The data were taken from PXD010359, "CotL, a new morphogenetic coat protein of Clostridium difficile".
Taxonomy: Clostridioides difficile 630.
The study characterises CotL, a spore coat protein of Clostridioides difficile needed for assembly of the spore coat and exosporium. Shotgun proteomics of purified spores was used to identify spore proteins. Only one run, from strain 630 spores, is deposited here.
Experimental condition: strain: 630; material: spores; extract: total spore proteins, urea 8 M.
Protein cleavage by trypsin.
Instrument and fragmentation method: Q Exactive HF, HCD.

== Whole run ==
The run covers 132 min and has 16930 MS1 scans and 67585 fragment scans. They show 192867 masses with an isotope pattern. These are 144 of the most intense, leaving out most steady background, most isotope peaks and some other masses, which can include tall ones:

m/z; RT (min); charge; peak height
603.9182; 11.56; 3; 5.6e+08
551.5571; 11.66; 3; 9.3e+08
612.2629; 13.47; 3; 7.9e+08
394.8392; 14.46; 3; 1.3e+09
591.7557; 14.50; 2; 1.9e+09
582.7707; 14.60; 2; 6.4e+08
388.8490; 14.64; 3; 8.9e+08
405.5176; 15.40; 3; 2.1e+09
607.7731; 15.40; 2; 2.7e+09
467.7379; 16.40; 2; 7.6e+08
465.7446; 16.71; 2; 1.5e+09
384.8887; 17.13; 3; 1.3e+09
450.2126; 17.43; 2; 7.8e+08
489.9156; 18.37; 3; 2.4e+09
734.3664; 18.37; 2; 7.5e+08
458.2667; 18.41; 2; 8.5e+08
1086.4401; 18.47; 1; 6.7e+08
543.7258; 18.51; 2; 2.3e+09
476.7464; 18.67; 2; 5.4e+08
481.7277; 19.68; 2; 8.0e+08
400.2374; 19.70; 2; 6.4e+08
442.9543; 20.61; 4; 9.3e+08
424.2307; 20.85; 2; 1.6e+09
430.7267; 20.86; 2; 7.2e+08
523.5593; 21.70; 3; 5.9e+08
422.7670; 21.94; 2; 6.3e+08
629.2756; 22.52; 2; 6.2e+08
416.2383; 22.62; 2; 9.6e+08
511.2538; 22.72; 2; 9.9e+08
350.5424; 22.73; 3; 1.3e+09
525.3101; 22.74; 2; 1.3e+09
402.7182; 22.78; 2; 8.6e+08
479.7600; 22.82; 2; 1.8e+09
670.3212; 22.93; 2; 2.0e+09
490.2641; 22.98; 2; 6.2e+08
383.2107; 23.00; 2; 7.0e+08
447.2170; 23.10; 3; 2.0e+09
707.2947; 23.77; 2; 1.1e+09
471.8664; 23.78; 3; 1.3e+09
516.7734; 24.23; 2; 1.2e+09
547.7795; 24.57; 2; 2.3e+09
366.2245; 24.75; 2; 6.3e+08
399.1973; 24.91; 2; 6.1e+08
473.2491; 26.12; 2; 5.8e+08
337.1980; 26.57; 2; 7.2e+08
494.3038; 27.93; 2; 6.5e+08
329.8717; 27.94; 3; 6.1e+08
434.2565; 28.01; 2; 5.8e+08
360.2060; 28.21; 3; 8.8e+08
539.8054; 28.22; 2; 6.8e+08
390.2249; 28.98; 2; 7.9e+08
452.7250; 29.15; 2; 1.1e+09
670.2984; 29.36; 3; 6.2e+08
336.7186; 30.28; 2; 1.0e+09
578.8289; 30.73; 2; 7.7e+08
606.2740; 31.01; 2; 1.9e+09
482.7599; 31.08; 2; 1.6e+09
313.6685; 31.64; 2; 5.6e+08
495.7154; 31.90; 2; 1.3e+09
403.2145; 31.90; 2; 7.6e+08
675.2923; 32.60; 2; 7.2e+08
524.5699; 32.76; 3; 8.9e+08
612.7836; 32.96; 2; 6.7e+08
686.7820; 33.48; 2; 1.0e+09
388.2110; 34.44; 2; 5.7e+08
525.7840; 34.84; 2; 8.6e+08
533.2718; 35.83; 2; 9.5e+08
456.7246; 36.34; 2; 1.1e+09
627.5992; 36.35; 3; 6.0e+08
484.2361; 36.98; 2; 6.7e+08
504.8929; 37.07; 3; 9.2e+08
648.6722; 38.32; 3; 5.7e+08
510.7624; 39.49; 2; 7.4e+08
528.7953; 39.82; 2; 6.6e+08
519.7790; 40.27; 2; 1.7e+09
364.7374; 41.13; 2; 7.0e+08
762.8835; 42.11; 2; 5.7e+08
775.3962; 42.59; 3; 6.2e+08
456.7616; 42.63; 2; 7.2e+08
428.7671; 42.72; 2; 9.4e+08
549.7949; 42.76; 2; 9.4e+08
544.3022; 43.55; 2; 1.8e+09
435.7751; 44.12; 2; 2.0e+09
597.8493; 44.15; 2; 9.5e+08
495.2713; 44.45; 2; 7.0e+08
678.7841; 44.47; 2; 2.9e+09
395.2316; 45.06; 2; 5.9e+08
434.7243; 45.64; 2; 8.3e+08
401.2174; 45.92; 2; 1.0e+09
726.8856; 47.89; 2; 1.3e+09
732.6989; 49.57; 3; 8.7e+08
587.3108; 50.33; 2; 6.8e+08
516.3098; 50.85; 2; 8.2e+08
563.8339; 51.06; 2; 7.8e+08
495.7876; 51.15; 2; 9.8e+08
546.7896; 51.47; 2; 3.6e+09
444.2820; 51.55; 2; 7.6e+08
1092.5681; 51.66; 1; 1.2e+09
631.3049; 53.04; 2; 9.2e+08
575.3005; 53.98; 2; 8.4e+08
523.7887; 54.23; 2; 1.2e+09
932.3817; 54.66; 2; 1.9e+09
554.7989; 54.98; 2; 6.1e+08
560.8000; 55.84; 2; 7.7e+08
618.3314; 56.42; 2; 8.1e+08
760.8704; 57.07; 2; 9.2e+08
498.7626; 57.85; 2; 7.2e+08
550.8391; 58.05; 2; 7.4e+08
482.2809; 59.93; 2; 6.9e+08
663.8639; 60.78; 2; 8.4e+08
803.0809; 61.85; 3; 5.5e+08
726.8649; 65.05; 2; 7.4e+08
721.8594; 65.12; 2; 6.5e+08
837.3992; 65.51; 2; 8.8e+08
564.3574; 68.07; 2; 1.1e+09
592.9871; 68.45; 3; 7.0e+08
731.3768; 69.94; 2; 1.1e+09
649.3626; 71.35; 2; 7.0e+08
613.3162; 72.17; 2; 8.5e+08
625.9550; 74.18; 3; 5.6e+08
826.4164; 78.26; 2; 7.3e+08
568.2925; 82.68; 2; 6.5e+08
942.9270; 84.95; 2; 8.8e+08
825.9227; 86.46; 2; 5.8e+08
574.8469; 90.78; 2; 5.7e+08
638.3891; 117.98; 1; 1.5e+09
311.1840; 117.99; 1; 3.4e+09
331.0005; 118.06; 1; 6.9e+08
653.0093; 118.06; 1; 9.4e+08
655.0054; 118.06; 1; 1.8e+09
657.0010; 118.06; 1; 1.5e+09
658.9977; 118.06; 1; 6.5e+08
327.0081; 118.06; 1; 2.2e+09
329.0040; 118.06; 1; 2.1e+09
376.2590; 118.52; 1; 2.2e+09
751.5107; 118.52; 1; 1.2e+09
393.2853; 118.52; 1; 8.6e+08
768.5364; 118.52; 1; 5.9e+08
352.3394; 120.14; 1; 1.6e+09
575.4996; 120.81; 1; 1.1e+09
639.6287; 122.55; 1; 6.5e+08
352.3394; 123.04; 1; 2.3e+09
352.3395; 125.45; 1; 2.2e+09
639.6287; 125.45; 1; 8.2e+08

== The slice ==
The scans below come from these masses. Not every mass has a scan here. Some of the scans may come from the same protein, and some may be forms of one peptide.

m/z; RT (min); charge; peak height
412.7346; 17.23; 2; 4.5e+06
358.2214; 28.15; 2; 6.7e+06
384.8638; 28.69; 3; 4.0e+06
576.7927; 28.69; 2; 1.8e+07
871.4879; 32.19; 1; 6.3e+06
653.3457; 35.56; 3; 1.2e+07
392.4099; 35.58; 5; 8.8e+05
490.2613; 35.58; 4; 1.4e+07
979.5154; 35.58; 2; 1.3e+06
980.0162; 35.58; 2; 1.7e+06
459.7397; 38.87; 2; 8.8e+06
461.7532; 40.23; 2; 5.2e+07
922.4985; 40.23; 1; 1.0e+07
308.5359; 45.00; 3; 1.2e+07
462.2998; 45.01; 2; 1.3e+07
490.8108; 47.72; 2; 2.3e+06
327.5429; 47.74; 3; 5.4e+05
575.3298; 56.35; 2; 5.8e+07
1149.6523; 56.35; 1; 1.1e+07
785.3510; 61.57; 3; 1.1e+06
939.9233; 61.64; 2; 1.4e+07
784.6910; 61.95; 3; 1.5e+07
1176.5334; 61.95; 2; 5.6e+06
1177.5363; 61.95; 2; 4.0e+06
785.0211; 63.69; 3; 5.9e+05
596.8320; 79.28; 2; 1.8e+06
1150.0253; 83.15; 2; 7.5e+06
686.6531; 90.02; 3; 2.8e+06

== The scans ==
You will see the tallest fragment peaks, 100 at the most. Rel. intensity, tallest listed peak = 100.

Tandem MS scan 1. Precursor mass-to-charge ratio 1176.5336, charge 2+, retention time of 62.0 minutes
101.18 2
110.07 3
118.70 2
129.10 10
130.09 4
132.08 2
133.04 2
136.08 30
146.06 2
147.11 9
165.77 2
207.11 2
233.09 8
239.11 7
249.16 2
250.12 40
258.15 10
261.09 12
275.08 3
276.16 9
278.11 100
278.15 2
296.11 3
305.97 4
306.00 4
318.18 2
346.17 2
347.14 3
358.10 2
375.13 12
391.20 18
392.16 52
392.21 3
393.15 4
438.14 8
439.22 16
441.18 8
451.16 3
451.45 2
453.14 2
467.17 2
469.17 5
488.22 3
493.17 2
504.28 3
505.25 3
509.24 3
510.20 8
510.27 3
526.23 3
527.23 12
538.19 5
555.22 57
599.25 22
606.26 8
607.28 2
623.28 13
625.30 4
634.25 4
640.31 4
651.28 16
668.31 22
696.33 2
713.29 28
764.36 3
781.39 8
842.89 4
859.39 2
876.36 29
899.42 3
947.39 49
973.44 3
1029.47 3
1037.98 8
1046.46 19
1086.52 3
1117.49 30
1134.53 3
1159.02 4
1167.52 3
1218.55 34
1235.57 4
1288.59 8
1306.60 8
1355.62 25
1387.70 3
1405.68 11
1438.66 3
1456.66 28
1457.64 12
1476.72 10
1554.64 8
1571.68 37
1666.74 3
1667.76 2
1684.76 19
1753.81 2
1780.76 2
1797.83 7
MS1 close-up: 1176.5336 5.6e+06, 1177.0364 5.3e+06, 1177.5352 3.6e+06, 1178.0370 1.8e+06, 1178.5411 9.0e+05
Proposed sequence: NYNYLIDTHTAVAYNC(cam)YEK [firm, 99%]
From: Threonine synthase (thrC, Q185Q9)
Marked peaks:
* 110.07 = immonium H
* 129.10 = y1-H2O+
* 130.09 = y1-NH3+
* 133.04 = immonium C(cam)
* 136.08 = immonium Y
* 147.11 = y1+
* 239.11 = int. TH
* 250.12 = a2+
* 258.15 = y2-H2O+
* 261.09 = b2-NH3+
* 275.08 = int. NC(cam)
* 276.16 = y2+
* 278.11 = b2+
* 375.13 = b3-NH3+
* 391.20 = int. NYL
* 392.16 = b3+
* 438.14 = int. YNC(cam)
* 439.22 = y3+
* 441.18 = int. YNY
* 453.14 = int. C(cam)YE
* 504.28 = int. NYLI
* 527.23 = a4+
* 538.19 = b4-NH3+
* 555.22 = b4+
* 599.25 = y4+
* 640.31 = a5+
* 651.28 = b5-NH3+
* 668.31 = b5+
* 713.29 = y5+
* 764.36 = b6-NH3+
* 781.39 = b6+
* 842.89 = y14++
* 876.36 = y6+
* 899.42 = y15++
* 947.39 = y7+
* 1029.47 = y17-NH3++
* 1037.98 = y17++
* 1046.46 = y8+
* 1117.49 = y9+
* 1134.53 = b9+
* 1167.52 = parent-H2O++
* 1218.55 = y10+
* 1235.57 = b10+
* 1288.59 = b11-H2O+
* 1306.60 = b11+
* 1355.62 = y11+
* 1405.68 = b12+
* 1438.66 = y12-H2O+
* 1456.66 = y12+
* 1476.72 = b13+
* 1554.64 = y13-NH3+
* 1571.68 = y13+
* 1666.74 = y14-H2O+
* 1667.76 = y14-NH3+
* 1684.76 = y14+
* 1753.81 = b15+
* 1797.83 = y15+

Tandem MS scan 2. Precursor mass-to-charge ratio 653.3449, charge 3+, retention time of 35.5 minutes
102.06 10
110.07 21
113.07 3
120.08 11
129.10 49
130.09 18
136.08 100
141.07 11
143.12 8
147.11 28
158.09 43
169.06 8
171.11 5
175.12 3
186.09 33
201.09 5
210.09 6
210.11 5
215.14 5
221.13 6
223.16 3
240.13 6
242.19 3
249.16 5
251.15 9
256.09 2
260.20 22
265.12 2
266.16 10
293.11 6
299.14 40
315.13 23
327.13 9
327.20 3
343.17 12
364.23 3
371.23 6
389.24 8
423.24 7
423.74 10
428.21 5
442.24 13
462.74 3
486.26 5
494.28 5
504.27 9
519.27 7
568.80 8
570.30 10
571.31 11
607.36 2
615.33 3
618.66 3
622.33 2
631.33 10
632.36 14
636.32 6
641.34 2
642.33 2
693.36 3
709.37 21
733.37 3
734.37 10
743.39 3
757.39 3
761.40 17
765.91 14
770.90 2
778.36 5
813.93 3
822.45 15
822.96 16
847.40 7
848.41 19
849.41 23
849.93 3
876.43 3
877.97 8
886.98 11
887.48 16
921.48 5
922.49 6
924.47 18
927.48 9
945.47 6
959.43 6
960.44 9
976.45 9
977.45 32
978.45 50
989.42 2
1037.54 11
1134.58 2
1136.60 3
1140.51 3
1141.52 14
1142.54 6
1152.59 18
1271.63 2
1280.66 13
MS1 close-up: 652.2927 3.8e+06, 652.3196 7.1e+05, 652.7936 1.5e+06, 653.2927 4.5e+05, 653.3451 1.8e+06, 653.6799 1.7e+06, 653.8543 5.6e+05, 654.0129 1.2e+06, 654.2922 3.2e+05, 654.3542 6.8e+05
Proposed sequence: NAEILHKDIYEKDELK [firm, 99%]
From: Threonine synthase (thrC, Q185Q9)
Marked peaks:
* 102.06 = immonium E
* 110.07 = immonium H
* 129.10 = y1-H2O+
* 130.09 = y1-NH3+
* 136.08 = immonium Y
* 147.11 = y1+
* 158.09 = a2+
* 169.06 = b2-NH3+
* 186.09 = b2+
* 201.09 = int. AE
* 223.16 = int. LH-CO
* 242.19 = y2-H2O+
* 251.15 = int. LH
* 260.20 = y2+
* 265.12 = int. YE-CO
* 266.16 = int. HK
* 293.11 = int. YE
* 315.13 = b3+
* 364.23 = int. ILH
* 371.23 = y3-H2O+
* 389.24 = y3+
* 428.21 = b4+
* 462.74 = y7++
* 486.26 = y4-H2O+
* 494.28 = int. LHKD
* 504.27 = y4+
* 519.27 = y8++
* 615.33 = y5-NH3+
* 632.36 = y5+
* 709.37 = y11++
* 743.39 = y6-H2O+
* 761.40 = y6+
* 765.91 = y12++
* 813.93 = y13-NH3++
* 822.45 = y13++
* 822.96 = y13++ 13C
* 849.93 = b14++
* 877.97 = y14-H2O++
* 886.98 = y14++
* 887.48 = y14++ 13C
* 921.48 = b8+
* 922.49 = y15++
* 924.47 = y7+
* 1037.54 = y8+
* 1134.58 = y9-H2O+
* 1152.59 = y9+
* 1280.66 = y10+

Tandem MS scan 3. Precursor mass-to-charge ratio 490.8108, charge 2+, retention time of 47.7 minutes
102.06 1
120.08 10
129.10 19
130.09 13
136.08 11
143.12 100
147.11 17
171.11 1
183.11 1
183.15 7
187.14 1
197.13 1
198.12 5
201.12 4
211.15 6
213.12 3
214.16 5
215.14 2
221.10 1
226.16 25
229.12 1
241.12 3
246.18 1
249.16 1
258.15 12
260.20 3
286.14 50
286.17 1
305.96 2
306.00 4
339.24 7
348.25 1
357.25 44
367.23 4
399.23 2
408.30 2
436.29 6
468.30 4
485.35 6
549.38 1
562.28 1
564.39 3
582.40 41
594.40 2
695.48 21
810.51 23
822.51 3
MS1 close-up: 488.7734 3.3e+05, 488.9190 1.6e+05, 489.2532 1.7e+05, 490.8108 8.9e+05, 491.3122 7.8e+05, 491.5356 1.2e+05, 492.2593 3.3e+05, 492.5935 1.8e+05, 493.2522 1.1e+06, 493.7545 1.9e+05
Proposed sequence: (cam)-IDIPKPIK [good, 90%]
From: Threonine synthase (thrC, Q185Q9)
Marked peaks:
* 129.10 = y1-H2O+
* 130.09 = y1-NH3+
* 143.12 = a1+
* 147.11 = y1+
* 171.11 = b1+
* 183.15 = int. IP-CO
* 201.12 = int. DI-CO
* 211.15 = int. IP
* 226.16 = int. PK
* 229.12 = int. DI
* 258.15 = a2+
* 260.20 = y2+
* 286.14 = b2+
* 339.24 = y3-H2O+
* 348.25 = y6++
* 357.25 = y3+
* 399.23 = b3+
* 436.29 = int. IPKP
* 485.35 = y4+
* 582.40 = y5+
* 695.48 = y6+
* 810.51 = y7+

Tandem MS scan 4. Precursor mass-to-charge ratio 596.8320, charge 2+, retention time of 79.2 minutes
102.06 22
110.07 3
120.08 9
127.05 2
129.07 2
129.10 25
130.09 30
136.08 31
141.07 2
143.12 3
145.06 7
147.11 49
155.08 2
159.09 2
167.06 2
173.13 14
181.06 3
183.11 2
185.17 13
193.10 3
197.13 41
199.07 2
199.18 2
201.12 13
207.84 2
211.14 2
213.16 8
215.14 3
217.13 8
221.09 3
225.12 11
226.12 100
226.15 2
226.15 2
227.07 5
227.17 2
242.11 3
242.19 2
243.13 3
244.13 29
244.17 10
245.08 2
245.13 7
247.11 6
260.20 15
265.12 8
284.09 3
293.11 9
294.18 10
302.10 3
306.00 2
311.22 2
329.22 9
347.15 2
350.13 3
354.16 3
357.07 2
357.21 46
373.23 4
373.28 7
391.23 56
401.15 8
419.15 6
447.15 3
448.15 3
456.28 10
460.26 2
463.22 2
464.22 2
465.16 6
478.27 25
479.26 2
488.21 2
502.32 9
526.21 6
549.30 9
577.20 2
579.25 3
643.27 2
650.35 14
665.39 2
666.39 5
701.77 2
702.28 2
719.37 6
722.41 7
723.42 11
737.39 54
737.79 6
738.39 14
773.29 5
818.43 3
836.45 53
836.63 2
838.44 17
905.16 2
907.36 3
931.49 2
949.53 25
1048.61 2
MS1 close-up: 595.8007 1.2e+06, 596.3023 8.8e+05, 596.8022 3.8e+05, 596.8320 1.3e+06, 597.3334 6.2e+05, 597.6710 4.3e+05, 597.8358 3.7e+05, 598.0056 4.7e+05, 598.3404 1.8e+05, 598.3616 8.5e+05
Proposed sequence: (carb)-TVIVSTASPFK [good, 90%]
From: Threonine synthase (thrC, Q185Q9)
Marked peaks:
* 120.08 = immonium F
* 129.10 = y1-H2O+
* 130.09 = y1-NH3+
* 145.06 = b1+
* 147.11 = y1+
* 185.17 = int. VI-CO
* 213.16 = int. VI
* 217.13 = int. PF-CO
* 226.12 = b2-H2O+
* 244.13 = b2+
* 245.13 = int. PF
* 294.18 = y2+
* 329.22 = a3+
* 347.15 = int. STAS
* 357.21 = b3+
* 391.23 = y3+
* 456.28 = b4+
* 460.26 = y4-H2O+
* 478.27 = y4+
* 549.30 = y5+
* 650.35 = y6+
* 719.37 = y7-H2O+
* 818.43 = y8-H2O+
* 836.45 = y8+
* 949.53 = y9+
* 1048.61 = y10+

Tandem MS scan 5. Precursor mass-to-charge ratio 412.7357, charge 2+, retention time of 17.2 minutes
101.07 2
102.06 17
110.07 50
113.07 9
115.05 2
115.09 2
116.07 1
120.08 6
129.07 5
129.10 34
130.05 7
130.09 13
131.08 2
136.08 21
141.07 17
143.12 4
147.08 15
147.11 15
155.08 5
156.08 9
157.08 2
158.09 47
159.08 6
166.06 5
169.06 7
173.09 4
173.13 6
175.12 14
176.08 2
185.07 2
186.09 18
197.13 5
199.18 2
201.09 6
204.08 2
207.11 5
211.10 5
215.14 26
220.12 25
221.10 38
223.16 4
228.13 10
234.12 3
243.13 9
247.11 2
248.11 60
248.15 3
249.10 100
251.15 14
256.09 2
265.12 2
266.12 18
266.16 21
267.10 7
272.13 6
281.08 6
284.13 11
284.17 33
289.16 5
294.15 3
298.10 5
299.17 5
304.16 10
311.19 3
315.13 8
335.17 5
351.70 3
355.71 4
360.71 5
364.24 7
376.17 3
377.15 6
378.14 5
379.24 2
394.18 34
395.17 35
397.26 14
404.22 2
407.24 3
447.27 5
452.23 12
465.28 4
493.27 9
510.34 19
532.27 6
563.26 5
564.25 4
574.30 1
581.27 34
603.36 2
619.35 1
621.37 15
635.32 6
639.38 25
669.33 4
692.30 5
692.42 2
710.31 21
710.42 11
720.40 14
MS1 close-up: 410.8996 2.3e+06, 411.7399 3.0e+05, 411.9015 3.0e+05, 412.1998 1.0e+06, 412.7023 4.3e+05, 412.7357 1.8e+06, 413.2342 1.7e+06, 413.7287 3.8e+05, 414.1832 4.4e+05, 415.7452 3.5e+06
Relative to scan 2, this peptide measures about 1133.56 Da lighter. Recurring here: that scan's b2+, b3+ and y1+. Shifted by that mass, divided by the ion's charge: that scan's y15++ to 355.71 (y6++ here).
Proposed sequence: NAEILHK [firm, 99%]
From: Threonine synthase (thrC, Q185Q9)
Marked peaks:
* 102.06 = immonium E
* 110.07 = immonium H
* 129.10 = y1-H2O+
* 130.09 = y1-NH3+
* 147.11 = y1+
* 158.09 = a2+
* 169.06 = b2-NH3+
* 186.09 = b2+
* 266.16 = y2-H2O+
* 284.17 = y2+
* 298.10 = b3-NH3+
* 311.19 = y5-H2O++
* 315.13 = b3+
* 355.71 = y6++
* 364.24 = int. ILH
* 379.24 = y3-H2O+
* 397.26 = y3+
* 404.22 = parent-NH3++
* 493.27 = int. EILH
* 510.34 = y4+
* 621.37 = y5-H2O+
* 639.38 = y5+
* 710.42 = y6+

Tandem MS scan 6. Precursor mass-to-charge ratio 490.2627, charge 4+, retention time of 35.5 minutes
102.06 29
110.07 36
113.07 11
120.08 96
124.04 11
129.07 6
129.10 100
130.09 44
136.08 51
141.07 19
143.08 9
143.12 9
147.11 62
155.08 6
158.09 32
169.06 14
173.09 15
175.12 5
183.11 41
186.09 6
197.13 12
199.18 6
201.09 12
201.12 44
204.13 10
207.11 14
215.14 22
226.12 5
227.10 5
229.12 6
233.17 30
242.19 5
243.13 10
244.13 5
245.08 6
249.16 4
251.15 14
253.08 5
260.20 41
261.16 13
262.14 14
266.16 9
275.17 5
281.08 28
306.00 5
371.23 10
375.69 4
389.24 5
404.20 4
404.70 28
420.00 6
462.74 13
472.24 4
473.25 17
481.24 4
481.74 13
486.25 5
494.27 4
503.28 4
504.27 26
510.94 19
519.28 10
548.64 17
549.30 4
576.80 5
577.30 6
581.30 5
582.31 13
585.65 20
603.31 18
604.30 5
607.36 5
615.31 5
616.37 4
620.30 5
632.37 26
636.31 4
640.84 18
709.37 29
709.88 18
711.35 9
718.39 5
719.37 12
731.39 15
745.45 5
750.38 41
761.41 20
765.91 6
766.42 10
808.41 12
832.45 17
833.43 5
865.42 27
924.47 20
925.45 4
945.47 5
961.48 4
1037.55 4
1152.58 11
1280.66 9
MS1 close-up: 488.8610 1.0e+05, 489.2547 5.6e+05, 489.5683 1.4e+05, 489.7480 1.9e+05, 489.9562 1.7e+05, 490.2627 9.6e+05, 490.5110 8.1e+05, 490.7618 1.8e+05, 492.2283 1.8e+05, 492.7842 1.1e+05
Same neutral mass as scan 2, in a different charge state and at about the same time. Shared peaks include that scan's y7+, y7++, y8+, y8++, y9+, y10+, y11++ and y12++.
Proposed sequence: NAEILHKDIYEKDELK [firm, 99%]
From: Threonine synthase (thrC, Q185Q9)
Marked peaks:
* 102.06 = immonium E
* 110.07 = immonium H
* 129.10 = y1-H2O+
* 130.09 = y1-NH3+
* 136.08 = immonium Y
* 147.11 = y1+
* 158.09 = a2+
* 169.06 = b2-NH3+
* 186.09 = b2+
* 242.19 = y2-H2O+
* 260.20 = y2+
* 371.23 = y3-H2O+
* 389.24 = y3+
* 462.74 = y7++
* 473.25 = y11+++
* 486.25 = y4-H2O+
* 494.27 = int. LHKD
* 504.27 = y4+
* 510.94 = y12+++
* 519.28 = y8++
* 548.64 = y13+++
* 576.80 = y9++
* 632.37 = y5+
* 640.84 = y10++
* 709.37 = y11++
* 719.37 = b12-NH3++
* 761.41 = y6+
* 765.91 = y12++
* 924.47 = y7+
* 1037.55 = y8+
* 1152.58 = y9+
* 1280.66 = y10+

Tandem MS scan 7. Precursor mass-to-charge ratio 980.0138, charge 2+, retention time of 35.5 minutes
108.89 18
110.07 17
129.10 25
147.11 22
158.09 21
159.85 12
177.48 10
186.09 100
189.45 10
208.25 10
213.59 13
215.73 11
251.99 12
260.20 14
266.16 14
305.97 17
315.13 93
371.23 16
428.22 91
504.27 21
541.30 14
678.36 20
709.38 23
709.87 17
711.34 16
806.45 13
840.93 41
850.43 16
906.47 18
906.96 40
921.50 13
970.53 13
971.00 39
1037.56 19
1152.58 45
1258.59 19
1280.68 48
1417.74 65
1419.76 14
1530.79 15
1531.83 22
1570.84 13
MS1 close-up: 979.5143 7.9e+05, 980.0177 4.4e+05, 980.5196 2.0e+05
Proposed sequence: NAEILHKDIYEKDELK as its M+1 isotope [firm, 99%]
From: Threonine synthase (thrC, Q185Q9)
Marked peaks:
* 110.07 = immonium H
* 129.10 = y1-H2O+
* 147.11 = y1+
* 158.09 = a2+
* 186.09 = b2+
* 260.20 = y2+
* 266.16 = int. HK
* 315.13 = b3+
* 371.23 = y3-H2O+
* 428.22 = b4+
* 504.27 = y4+
* 541.30 = b5+
* 678.36 = b6+
* 709.38 = y11++
* 806.45 = b7+
* 840.93 = b14-H2O++
* 906.47 = b15++
* 971.00 = parent-NH3++
* 1037.56 = y8+
* 1152.58 = y9+
* 1280.68 = y10+
* 1417.74 = y11+

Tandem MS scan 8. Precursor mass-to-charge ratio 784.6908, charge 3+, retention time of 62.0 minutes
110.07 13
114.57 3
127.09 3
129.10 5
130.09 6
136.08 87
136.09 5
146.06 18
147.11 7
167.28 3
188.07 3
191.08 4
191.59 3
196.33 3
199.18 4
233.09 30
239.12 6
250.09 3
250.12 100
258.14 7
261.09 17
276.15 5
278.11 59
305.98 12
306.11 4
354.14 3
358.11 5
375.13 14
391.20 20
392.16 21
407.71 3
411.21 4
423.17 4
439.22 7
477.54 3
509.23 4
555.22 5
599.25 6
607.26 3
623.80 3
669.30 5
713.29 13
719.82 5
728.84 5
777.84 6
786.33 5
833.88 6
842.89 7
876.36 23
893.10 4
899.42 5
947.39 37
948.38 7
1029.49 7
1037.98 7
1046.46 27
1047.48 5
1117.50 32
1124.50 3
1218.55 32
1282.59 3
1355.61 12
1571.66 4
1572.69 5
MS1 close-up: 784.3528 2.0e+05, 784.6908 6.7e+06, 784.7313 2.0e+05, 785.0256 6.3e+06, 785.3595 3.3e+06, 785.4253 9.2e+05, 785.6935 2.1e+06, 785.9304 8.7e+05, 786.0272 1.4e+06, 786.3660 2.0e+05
The same neutral mass as scan 1, at another charge and at about the same time. Recurring here: that scan's y8+, y9+, y10+, y11+, y13+, y14++, y15++ and y17++.
Proposed sequence: NYNYLIDTHTAVAYNC(cam)YEK [firm, 99%]
From: Threonine synthase (thrC, Q185Q9)
Marked peaks:
* 110.07 = immonium H
* 129.10 = y1-H2O+
* 130.09 = y1-NH3+
* 136.08 = immonium Y
* 147.11 = y1+
* 239.12 = int. TH
* 250.12 = a2+
* 258.14 = y2-H2O+
* 261.09 = b2-NH3+
* 276.15 = y2+
* 278.11 = b2+
* 354.14 = int. DTH
* 375.13 = b3-NH3+
* 391.20 = int. NYL
* 392.16 = b3+
* 439.22 = y3+
* 555.22 = b4+
* 599.25 = y4+
* 669.30 = y11-H2O++
* 713.29 = y5+
* 719.82 = y12-H2O++
* 728.84 = y12++
* 777.84 = y13-NH3++
* 786.33 = y13++
* 833.88 = y14-H2O++
* 842.89 = y14++
* 876.36 = y6+
* 899.42 = y15++
* 947.39 = y7+
* 1037.98 = y17++
* 1046.46 = y8+
* 1117.50 = y9+
* 1218.55 = y10+
* 1355.61 = y11+
* 1571.66 = y13+

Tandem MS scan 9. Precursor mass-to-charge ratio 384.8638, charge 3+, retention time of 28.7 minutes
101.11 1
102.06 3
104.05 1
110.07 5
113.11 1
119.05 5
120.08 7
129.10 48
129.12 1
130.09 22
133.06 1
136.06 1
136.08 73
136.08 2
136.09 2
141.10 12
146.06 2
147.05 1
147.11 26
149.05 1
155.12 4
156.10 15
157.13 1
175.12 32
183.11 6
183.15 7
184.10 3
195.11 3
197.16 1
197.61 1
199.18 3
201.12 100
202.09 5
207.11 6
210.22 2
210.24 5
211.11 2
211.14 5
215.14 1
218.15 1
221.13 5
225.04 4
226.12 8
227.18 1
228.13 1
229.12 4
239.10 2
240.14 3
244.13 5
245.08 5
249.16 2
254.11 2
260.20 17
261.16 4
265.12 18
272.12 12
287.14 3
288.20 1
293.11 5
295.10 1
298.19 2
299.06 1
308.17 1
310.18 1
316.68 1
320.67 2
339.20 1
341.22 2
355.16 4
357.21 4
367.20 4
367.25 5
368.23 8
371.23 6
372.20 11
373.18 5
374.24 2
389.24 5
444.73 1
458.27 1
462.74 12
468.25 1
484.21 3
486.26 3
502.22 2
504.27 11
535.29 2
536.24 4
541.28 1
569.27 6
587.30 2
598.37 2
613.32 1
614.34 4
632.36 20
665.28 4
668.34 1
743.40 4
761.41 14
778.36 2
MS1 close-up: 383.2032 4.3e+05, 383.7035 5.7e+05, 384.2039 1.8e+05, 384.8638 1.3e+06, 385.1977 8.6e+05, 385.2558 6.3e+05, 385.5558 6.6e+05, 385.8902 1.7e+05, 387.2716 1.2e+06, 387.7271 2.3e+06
Relative to scan 2, the neutral mass is about 805.44 Da lighter. Shared peaks include that scan's y1+, y2+, y3+, y4+, y5+, y6+ and y7++.
Proposed sequence: DIYEKDELK [firm, 99%]
From: Threonine synthase (thrC, Q185Q9)
Marked peaks:
* 101.11 = immonium K
* 102.06 = immonium E
* 129.10 = y1-H2O+
* 130.09 = y1-NH3+
* 136.08 = immonium Y
* 147.11 = y1+
* 201.12 = a2+
* 211.11 = b2-H2O+
* 229.12 = b2+
* 244.13 = int. KD
* 245.08 = int. DE
* 260.20 = y2+
* 265.12 = int. YE-CO
* 293.11 = int. YE
* 308.17 = y5-NH3++
* 316.68 = y5++
* 371.23 = y3-H2O+
* 372.20 = y6-H2O++
* 389.24 = y3+
* 462.74 = y7++
* 486.26 = y4-H2O+
* 504.27 = y4+
* 536.24 = int. YEKD
* 632.36 = y5+
* 743.40 = y6-H2O+
* 761.41 = y6+

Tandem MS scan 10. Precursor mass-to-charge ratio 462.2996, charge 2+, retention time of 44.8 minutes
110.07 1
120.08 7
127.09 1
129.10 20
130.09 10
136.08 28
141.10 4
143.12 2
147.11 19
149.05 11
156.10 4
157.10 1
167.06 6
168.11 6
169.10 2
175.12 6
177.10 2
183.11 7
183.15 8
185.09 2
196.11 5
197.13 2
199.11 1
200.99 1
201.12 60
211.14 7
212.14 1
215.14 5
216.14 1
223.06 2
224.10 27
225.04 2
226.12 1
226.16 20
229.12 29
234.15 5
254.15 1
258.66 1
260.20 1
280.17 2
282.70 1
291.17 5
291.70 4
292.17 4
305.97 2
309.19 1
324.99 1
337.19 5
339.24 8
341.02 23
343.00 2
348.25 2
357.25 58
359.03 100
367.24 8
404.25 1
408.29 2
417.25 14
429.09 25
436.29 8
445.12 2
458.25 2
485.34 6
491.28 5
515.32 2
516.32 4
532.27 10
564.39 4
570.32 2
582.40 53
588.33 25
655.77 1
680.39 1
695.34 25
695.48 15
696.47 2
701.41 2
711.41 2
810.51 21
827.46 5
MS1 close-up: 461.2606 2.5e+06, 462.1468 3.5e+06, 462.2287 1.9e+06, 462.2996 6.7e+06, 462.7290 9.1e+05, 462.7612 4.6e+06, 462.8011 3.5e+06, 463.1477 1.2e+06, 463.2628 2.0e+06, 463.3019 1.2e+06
Compared with scan 3, this peptide measures about 57.02 Da lighter. Shared peaks include scan 3's y1+, y2+, y3+, y4+, y5+, y6+, y6++ and y7+. Moved by the same mass: that scan's b2+ to 229.12.
Proposed sequence: IDIPKPIK [firm, 99%]
From: Threonine synthase (thrC, Q185Q9)
Marked peaks:
* 129.10 = y1-H2O+
* 130.09 = y1-NH3+
* 147.11 = y1+
* 201.12 = a2+
* 229.12 = b2+
* 260.20 = y2+
* 291.70 = y5++
* 339.24 = y3-H2O+
* 348.25 = y6++
* 357.25 = y3+
* 436.29 = int. IPKP
* 485.34 = y4+
* 582.40 = y5+
* 695.48 = y6+
* 810.51 = y7+

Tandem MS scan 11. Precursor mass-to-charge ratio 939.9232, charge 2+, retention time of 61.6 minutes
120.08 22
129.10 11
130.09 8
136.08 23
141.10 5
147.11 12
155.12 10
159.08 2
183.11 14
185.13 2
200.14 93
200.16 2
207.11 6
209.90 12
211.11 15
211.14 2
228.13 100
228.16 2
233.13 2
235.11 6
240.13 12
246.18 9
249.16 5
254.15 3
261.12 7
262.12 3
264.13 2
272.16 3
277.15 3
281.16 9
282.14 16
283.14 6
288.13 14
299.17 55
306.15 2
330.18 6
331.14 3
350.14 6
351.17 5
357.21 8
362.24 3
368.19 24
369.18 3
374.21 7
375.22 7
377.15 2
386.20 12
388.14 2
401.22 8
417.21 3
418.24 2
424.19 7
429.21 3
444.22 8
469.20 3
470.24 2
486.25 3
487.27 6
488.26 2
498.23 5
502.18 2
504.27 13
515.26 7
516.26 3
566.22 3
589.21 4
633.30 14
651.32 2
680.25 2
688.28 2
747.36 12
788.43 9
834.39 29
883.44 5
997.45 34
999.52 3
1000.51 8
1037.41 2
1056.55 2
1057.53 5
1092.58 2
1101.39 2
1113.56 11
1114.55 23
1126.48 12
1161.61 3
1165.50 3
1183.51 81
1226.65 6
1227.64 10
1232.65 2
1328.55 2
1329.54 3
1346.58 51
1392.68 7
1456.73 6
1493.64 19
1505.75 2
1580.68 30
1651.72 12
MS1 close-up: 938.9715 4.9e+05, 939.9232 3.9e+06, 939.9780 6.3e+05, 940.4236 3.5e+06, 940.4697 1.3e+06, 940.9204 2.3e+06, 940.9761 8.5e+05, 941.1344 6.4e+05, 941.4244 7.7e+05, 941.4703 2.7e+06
Proposed sequence: NLASFYGEYSNEEEVK [firm, 99%]
From: Threonine synthase (thrC, Q185Q9)
Marked peaks:
* 120.08 = immonium F
* 129.10 = y1-H2O+
* 130.09 = y1-NH3+
* 136.08 = immonium Y
* 147.11 = y1+
* 159.08 = int. AS
* 185.13 = int. LA
* 200.14 = a2+
* 207.11 = int. SF-CO
* 211.11 = b2-NH3+
* 228.13 = b2+
* 235.11 = int. SF
* 246.18 = y2+
* 254.15 = int. LAS-H2O
* 272.16 = int. LAS
* 281.16 = b3-H2O+
* 282.14 = b3-NH3+
* 288.13 = int. ASF-H2O
* 299.17 = b3+
* 306.15 = int. ASF
* 350.14 = int. YGE
* 357.21 = y3-H2O+
* 368.19 = b4-H2O+
* 369.18 = b4-NH3+
* 375.22 = y3+
* 386.20 = b4+
* 388.14 = int. EEE
* 502.18 = int. NEEE
* 504.27 = y4+
* 515.26 = b5-H2O+
* 633.30 = y5+
* 747.36 = y6+
* 834.39 = y7+
* 997.45 = y8+
* 1126.48 = y9+
* 1165.50 = y10-H2O+
* 1183.51 = y10+
* 1329.54 = y11-NH3+
* 1346.58 = y11+
* 1493.64 = y12+
* 1580.68 = y13+
* 1651.72 = y14+

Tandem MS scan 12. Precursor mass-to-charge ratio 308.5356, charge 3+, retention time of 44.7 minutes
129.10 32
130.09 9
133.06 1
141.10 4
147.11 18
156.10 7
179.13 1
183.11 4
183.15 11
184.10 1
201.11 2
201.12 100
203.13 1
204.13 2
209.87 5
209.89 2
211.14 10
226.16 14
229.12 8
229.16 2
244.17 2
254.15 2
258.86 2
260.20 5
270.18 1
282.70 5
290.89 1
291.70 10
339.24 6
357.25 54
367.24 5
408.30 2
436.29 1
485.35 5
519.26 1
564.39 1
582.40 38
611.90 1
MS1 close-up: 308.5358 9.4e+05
The same neutral mass as scan 10, in a different charge state and at about the same time. Shared peaks include that scan's b2+, y1+, y2+, y3+, y4+, y5+ and y5++.
Proposed sequence: IDIPKPIK [firm, 99%]
From: Threonine synthase (thrC, Q185Q9)
Marked peaks:
* 129.10 = y1-H2O+
* 130.09 = y1-NH3+
* 147.11 = y1+
* 179.13 = y3++
* 183.15 = int. IP-CO
* 201.12 = a2+
* 211.14 = int. IP
* 226.16 = int. PK
* 229.12 = b2+
* 260.20 = y2+
* 291.70 = y5++
* 339.24 = y3-H2O+
* 357.25 = y3+
* 436.29 = int. IPKP
* 485.35 = y4+
* 582.40 = y5+

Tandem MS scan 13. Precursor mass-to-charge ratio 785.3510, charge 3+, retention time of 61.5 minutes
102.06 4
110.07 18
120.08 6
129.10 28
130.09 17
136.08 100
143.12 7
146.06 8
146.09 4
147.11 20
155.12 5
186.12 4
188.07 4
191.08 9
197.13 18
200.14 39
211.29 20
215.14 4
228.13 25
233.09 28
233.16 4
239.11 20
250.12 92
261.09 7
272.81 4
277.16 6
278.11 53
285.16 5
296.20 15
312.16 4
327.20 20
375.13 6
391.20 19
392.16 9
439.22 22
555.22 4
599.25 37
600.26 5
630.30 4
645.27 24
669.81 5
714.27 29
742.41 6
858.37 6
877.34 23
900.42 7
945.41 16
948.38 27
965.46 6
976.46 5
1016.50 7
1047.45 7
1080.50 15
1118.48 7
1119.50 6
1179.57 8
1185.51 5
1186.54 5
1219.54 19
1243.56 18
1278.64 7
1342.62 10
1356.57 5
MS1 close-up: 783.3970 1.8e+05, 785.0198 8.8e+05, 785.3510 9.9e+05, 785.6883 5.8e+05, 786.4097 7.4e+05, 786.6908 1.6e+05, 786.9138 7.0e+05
Proposed sequence: NYNYLIDTHTAVAYN(deam)C(cam)YEK as its M+1 isotope [fair, 75%]
From: Threonine synthase (thrC, Q185Q9), if the peptide is right
Marked peaks:
* 102.06 = immonium E
* 110.07 = immonium H
* 129.10 = y1-H2O+
* 130.09 = y1-NH3+
* 136.08 = immonium Y
* 147.11 = y1+
* 239.11 = int. TH
* 250.12 = a2+
* 261.09 = b2-NH3+
* 277.16 = int. YL
* 278.11 = b2+
* 375.13 = b3-NH3+
* 391.20 = int. NYL
* 392.16 = b3+
* 439.22 = y3+
* 555.22 = b4+
* 599.25 = y4+
* 714.27 = y5+
* 877.34 = y6+
* 948.38 = y7+
* 1047.45 = y8+
* 1118.48 = y9+
* 1219.54 = y10+
* 1356.57 = y11+

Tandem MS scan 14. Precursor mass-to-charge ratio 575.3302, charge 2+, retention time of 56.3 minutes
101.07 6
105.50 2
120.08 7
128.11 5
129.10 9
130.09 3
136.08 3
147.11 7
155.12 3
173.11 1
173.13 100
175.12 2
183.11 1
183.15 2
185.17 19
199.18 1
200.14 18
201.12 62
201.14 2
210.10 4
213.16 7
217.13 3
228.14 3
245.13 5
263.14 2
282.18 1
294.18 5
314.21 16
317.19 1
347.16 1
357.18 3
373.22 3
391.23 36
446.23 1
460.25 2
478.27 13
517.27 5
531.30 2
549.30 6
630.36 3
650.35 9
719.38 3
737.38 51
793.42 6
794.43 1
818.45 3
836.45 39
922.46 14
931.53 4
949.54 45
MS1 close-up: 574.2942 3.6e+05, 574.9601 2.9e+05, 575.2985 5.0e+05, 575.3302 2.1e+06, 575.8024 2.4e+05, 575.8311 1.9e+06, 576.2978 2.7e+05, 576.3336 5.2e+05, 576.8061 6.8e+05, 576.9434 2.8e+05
Compared with scan 4, this peptide measures about 43.00 Da lighter. Recurring here: scan 4's y1+, y2+, y3+, y4+, y5+, y6+, y8+ and y9+. Shifted by that mass: scan 4's b2+ to 201.12, b3+ to 314.21.
Proposed sequence: TVIVSTASPFK [firm, 99%]
From: Threonine synthase (thrC, Q185Q9)
Marked peaks:
* 120.08 = immonium F
* 129.10 = y1-H2O+
* 130.09 = y1-NH3+
* 147.11 = y1+
* 173.13 = a2+
* 183.11 = b2-H2O+
* 185.17 = int. VI-CO
* 201.12 = b2+
* 213.16 = int. VI
* 217.13 = int. PF-CO
* 245.13 = int. PF
* 294.18 = y2+
* 314.21 = b3+
* 347.16 = int. STAS
* 357.18 = int. TASP
* 373.22 = y3-H2O+
* 391.23 = y3+
* 460.25 = y4-H2O+
* 478.27 = y4+
* 531.30 = y5-H2O+
* 549.30 = y5+
* 650.35 = y6+
* 719.38 = y7-H2O+
* 737.38 = y7+
* 818.45 = y8-H2O+
* 836.45 = y8+
* 931.53 = y9-H2O+
* 949.54 = y9+

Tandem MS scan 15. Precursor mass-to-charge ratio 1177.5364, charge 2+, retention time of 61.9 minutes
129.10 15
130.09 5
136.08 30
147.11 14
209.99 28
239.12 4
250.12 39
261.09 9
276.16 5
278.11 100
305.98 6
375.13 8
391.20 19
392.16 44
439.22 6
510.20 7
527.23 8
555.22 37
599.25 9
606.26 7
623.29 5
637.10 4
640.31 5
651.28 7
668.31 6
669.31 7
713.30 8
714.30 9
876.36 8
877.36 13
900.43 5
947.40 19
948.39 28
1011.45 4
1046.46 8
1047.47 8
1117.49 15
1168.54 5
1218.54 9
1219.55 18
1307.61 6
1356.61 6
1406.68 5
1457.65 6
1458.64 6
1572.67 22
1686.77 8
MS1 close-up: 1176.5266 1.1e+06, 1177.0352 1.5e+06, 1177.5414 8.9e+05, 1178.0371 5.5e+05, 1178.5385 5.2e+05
Proposed sequence: NYNYLIDTHTAVAYNC(cam)YEK as its M+2 isotope [firm, 99%]
From: Threonine synthase (thrC, Q185Q9)
Marked peaks:
* 129.10 = y1-H2O+
* 130.09 = y1-NH3+
* 136.08 = immonium Y
* 147.11 = y1+
* 239.12 = int. TH
* 250.12 = a2+
* 261.09 = b2-NH3+
* 276.16 = y2+
* 278.11 = b2+
* 375.13 = b3-NH3+
* 391.20 = int. NYL
* 392.16 = b3+
* 439.22 = y3+
* 527.23 = a4+
* 555.22 = b4+
* 599.25 = y4+
* 640.31 = a5+
* 651.28 = b5-NH3+
* 668.31 = b5+
* 669.31 = y11-H2O++
* 713.30 = y5+
* 714.30 = y5+ 13C
* 876.36 = y6+
* 877.36 = y6+ 13C
* 947.40 = y7+
* 1046.46 = y8+
* 1047.47 = y8+ 13C
* 1117.49 = y9+
* 1218.54 = y10+

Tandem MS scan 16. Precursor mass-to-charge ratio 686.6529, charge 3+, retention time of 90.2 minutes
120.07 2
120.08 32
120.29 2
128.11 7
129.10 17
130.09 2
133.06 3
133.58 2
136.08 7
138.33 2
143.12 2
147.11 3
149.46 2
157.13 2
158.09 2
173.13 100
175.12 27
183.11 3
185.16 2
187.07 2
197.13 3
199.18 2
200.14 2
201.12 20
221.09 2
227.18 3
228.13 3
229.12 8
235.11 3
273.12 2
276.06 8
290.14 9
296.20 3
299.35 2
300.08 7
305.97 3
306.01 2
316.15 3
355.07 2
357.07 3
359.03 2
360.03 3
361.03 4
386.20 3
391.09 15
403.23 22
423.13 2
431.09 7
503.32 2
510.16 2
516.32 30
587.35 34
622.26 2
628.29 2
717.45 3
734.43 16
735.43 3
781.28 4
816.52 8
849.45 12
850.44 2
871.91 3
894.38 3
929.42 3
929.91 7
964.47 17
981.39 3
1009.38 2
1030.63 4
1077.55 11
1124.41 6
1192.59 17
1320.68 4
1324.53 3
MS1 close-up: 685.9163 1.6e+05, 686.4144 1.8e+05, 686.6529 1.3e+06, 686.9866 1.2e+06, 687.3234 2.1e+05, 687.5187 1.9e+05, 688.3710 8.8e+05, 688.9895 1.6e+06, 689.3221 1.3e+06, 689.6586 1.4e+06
Proposed sequence: SIDC(cam)DFKDLDDFAIIDR [firm, 99%]
From: Threonine synthase (thrC, Q185Q9)
Marked peaks:
* 120.08 = immonium F
* 158.09 = y1-NH3+
* 173.13 = a2+
* 175.12 = y1+
* 183.11 = b2-H2O+
* 199.18 = int. II-CO
* 201.12 = b2+
* 227.18 = int. II
* 229.12 = int. ID
* 273.12 = y2-NH3+
* 276.06 = int. DC(cam)
* 290.14 = y2+
* 316.15 = b3+
* 386.20 = y3-NH3+
* 391.09 = int. DC(cam)D
* 403.23 = y3+
* 423.13 = int. C(cam)DF
* 516.32 = y4+
* 587.35 = y5+
* 734.43 = y6+
* 849.45 = y7+
* 871.91 = y14++
* 929.42 = y15++
* 964.47 = y8+
* 981.39 = b8+
* 1077.55 = y9+
* 1192.59 = y10+
* 1320.68 = y11+
* 1324.53 = b11+

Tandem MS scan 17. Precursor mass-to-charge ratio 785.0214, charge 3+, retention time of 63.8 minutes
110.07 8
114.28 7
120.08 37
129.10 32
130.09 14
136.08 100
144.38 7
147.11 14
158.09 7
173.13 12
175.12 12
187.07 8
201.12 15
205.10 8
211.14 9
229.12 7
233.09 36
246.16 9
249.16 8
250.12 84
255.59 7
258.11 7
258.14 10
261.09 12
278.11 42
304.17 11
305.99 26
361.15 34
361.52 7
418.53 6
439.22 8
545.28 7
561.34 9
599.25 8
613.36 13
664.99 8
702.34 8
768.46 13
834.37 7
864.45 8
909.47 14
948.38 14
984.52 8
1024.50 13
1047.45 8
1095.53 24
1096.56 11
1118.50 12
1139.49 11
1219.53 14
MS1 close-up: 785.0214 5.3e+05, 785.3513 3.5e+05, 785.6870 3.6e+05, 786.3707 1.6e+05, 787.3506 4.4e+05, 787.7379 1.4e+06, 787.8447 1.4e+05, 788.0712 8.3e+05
Against scan 1, this peptide measures about 0.99 Da heavier. Shared peaks include that scan's b2+, y1+, y3+ and y4+. Shifted by that mass: scan 1's y7+ to 948.38, y8+ to 1047.45, y9+ to 1118.50, y10+ to 1219.53.
Proposed sequence: NYNYLIDTHTAVAYN(deam)C(cam)YEK [good, 85%]
From: Threonine synthase (thrC, Q185Q9)
Marked peaks:
* 110.07 = immonium H
* 129.10 = y1-H2O+
* 130.09 = y1-NH3+
* 136.08 = immonium Y
* 147.11 = y1+
* 201.12 = int. ID-CO
* 229.12 = int. ID
* 250.12 = a2+
* 258.14 = y2-H2O+
* 261.09 = b2-NH3+
* 278.11 = b2+
* 439.22 = y3+
* 599.25 = y4+
* 834.37 = y14-H2O++
* 948.38 = y7+
* 1047.45 = y8+
* 1118.50 = y9+
* 1219.53 = y10+

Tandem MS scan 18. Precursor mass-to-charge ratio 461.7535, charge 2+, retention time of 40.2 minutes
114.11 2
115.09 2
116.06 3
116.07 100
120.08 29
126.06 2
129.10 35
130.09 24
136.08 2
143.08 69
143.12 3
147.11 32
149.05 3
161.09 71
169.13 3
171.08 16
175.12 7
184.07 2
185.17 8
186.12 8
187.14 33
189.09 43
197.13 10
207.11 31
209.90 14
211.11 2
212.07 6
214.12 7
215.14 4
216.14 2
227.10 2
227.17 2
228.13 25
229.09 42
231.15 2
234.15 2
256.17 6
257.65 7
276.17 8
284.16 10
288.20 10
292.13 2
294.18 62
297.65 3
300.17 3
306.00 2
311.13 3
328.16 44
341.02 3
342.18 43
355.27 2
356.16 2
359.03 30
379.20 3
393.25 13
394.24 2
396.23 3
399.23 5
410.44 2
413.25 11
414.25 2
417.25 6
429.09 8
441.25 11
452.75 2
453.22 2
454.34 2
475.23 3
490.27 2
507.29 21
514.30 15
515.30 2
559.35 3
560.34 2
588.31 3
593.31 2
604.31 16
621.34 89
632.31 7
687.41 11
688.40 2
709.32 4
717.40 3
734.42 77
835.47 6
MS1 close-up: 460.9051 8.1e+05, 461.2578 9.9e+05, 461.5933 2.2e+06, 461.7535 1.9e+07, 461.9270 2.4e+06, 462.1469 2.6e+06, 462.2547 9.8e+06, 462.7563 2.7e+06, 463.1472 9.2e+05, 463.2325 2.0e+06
Proposed sequence: STINNVFK [firm, 99%]
From: Threonine synthase (thrC, Q185Q9)
Marked peaks:
* 120.08 = immonium F
* 129.10 = y1-H2O+
* 130.09 = y1-NH3+
* 147.11 = y1+
* 161.09 = a2+
* 171.08 = b2-H2O+
* 186.12 = int. NV-CO
* 187.14 = int. TI-CO
* 189.09 = b2+
* 197.13 = int. TI-H2O
* 214.12 = int. NV
* 215.14 = int. TI
* 228.13 = int. IN
* 229.09 = int. NN
* 276.17 = y2-H2O+
* 284.16 = b3-H2O+
* 294.18 = y2+
* 328.16 = int. NNV
* 342.18 = int. INN
* 393.25 = y3+
* 441.25 = int. INNV
* 452.75 = parent-H2O++
* 475.23 = int. NNVF
* 490.27 = y4-NH3+
* 507.29 = y4+
* 604.31 = y5-NH3+
* 621.34 = y5+
* 717.40 = y6-NH3+
* 734.42 = y6+
* 835.47 = y7+

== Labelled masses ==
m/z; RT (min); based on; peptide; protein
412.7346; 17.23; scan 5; NAEILHK; thrC
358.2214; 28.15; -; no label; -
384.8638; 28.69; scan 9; DIYEKDELK; thrC
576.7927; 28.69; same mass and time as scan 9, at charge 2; DIYEKDELK; thrC
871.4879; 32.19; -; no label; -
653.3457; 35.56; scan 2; NAEILHKDIYEKDELK; thrC
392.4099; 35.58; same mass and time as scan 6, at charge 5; NAEILHKDIYEKDELK; thrC
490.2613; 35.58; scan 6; NAEILHKDIYEKDELK; thrC
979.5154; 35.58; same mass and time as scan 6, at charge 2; NAEILHKDIYEKDELK; thrC
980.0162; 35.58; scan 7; NAEILHKDIYEKDELK as its M+1 isotope; thrC
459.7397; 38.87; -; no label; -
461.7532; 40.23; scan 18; STINNVFK; thrC
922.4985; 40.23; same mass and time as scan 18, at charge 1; STINNVFK; thrC
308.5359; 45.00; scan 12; IDIPKPIK; thrC
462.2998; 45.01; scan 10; IDIPKPIK; thrC
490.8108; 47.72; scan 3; (cam)-IDIPKPIK; thrC
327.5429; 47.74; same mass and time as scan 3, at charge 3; (cam)-IDIPKPIK; thrC
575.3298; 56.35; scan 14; TVIVSTASPFK; thrC
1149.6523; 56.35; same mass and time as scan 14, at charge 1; TVIVSTASPFK; thrC
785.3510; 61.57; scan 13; NYNYLIDTHTAVAYN(deam)C(cam)YEK as its M+1 isotope (uncertain); thrC, if the peptide is right
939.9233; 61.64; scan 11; NLASFYGEYSNEEEVK; thrC
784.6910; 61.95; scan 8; NYNYLIDTHTAVAYNC(cam)YEK; thrC
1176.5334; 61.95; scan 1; NYNYLIDTHTAVAYNC(cam)YEK; thrC
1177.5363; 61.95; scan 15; NYNYLIDTHTAVAYNC(cam)YEK as its M+2 isotope; thrC
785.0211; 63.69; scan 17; NYNYLIDTHTAVAYN(deam)C(cam)YEK; thrC
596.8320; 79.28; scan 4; (carb)-TVIVSTASPFK; thrC
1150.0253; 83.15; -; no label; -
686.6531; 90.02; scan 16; SIDC(cam)DFKDLDDFAIIDR; thrC

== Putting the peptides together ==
- Scans 1, 2, 3, 4, 5, 6, 7, 8, 9, 10, 11, 12, 14, 15, 16, 17 and 18: 9 peptides of Threonine synthase (thrC, Q185Q9). These scans cover residues 364-406, 417-427, 435-451, 458-465 and 469-484 of its 493 residues. Scan 13 may belong here too.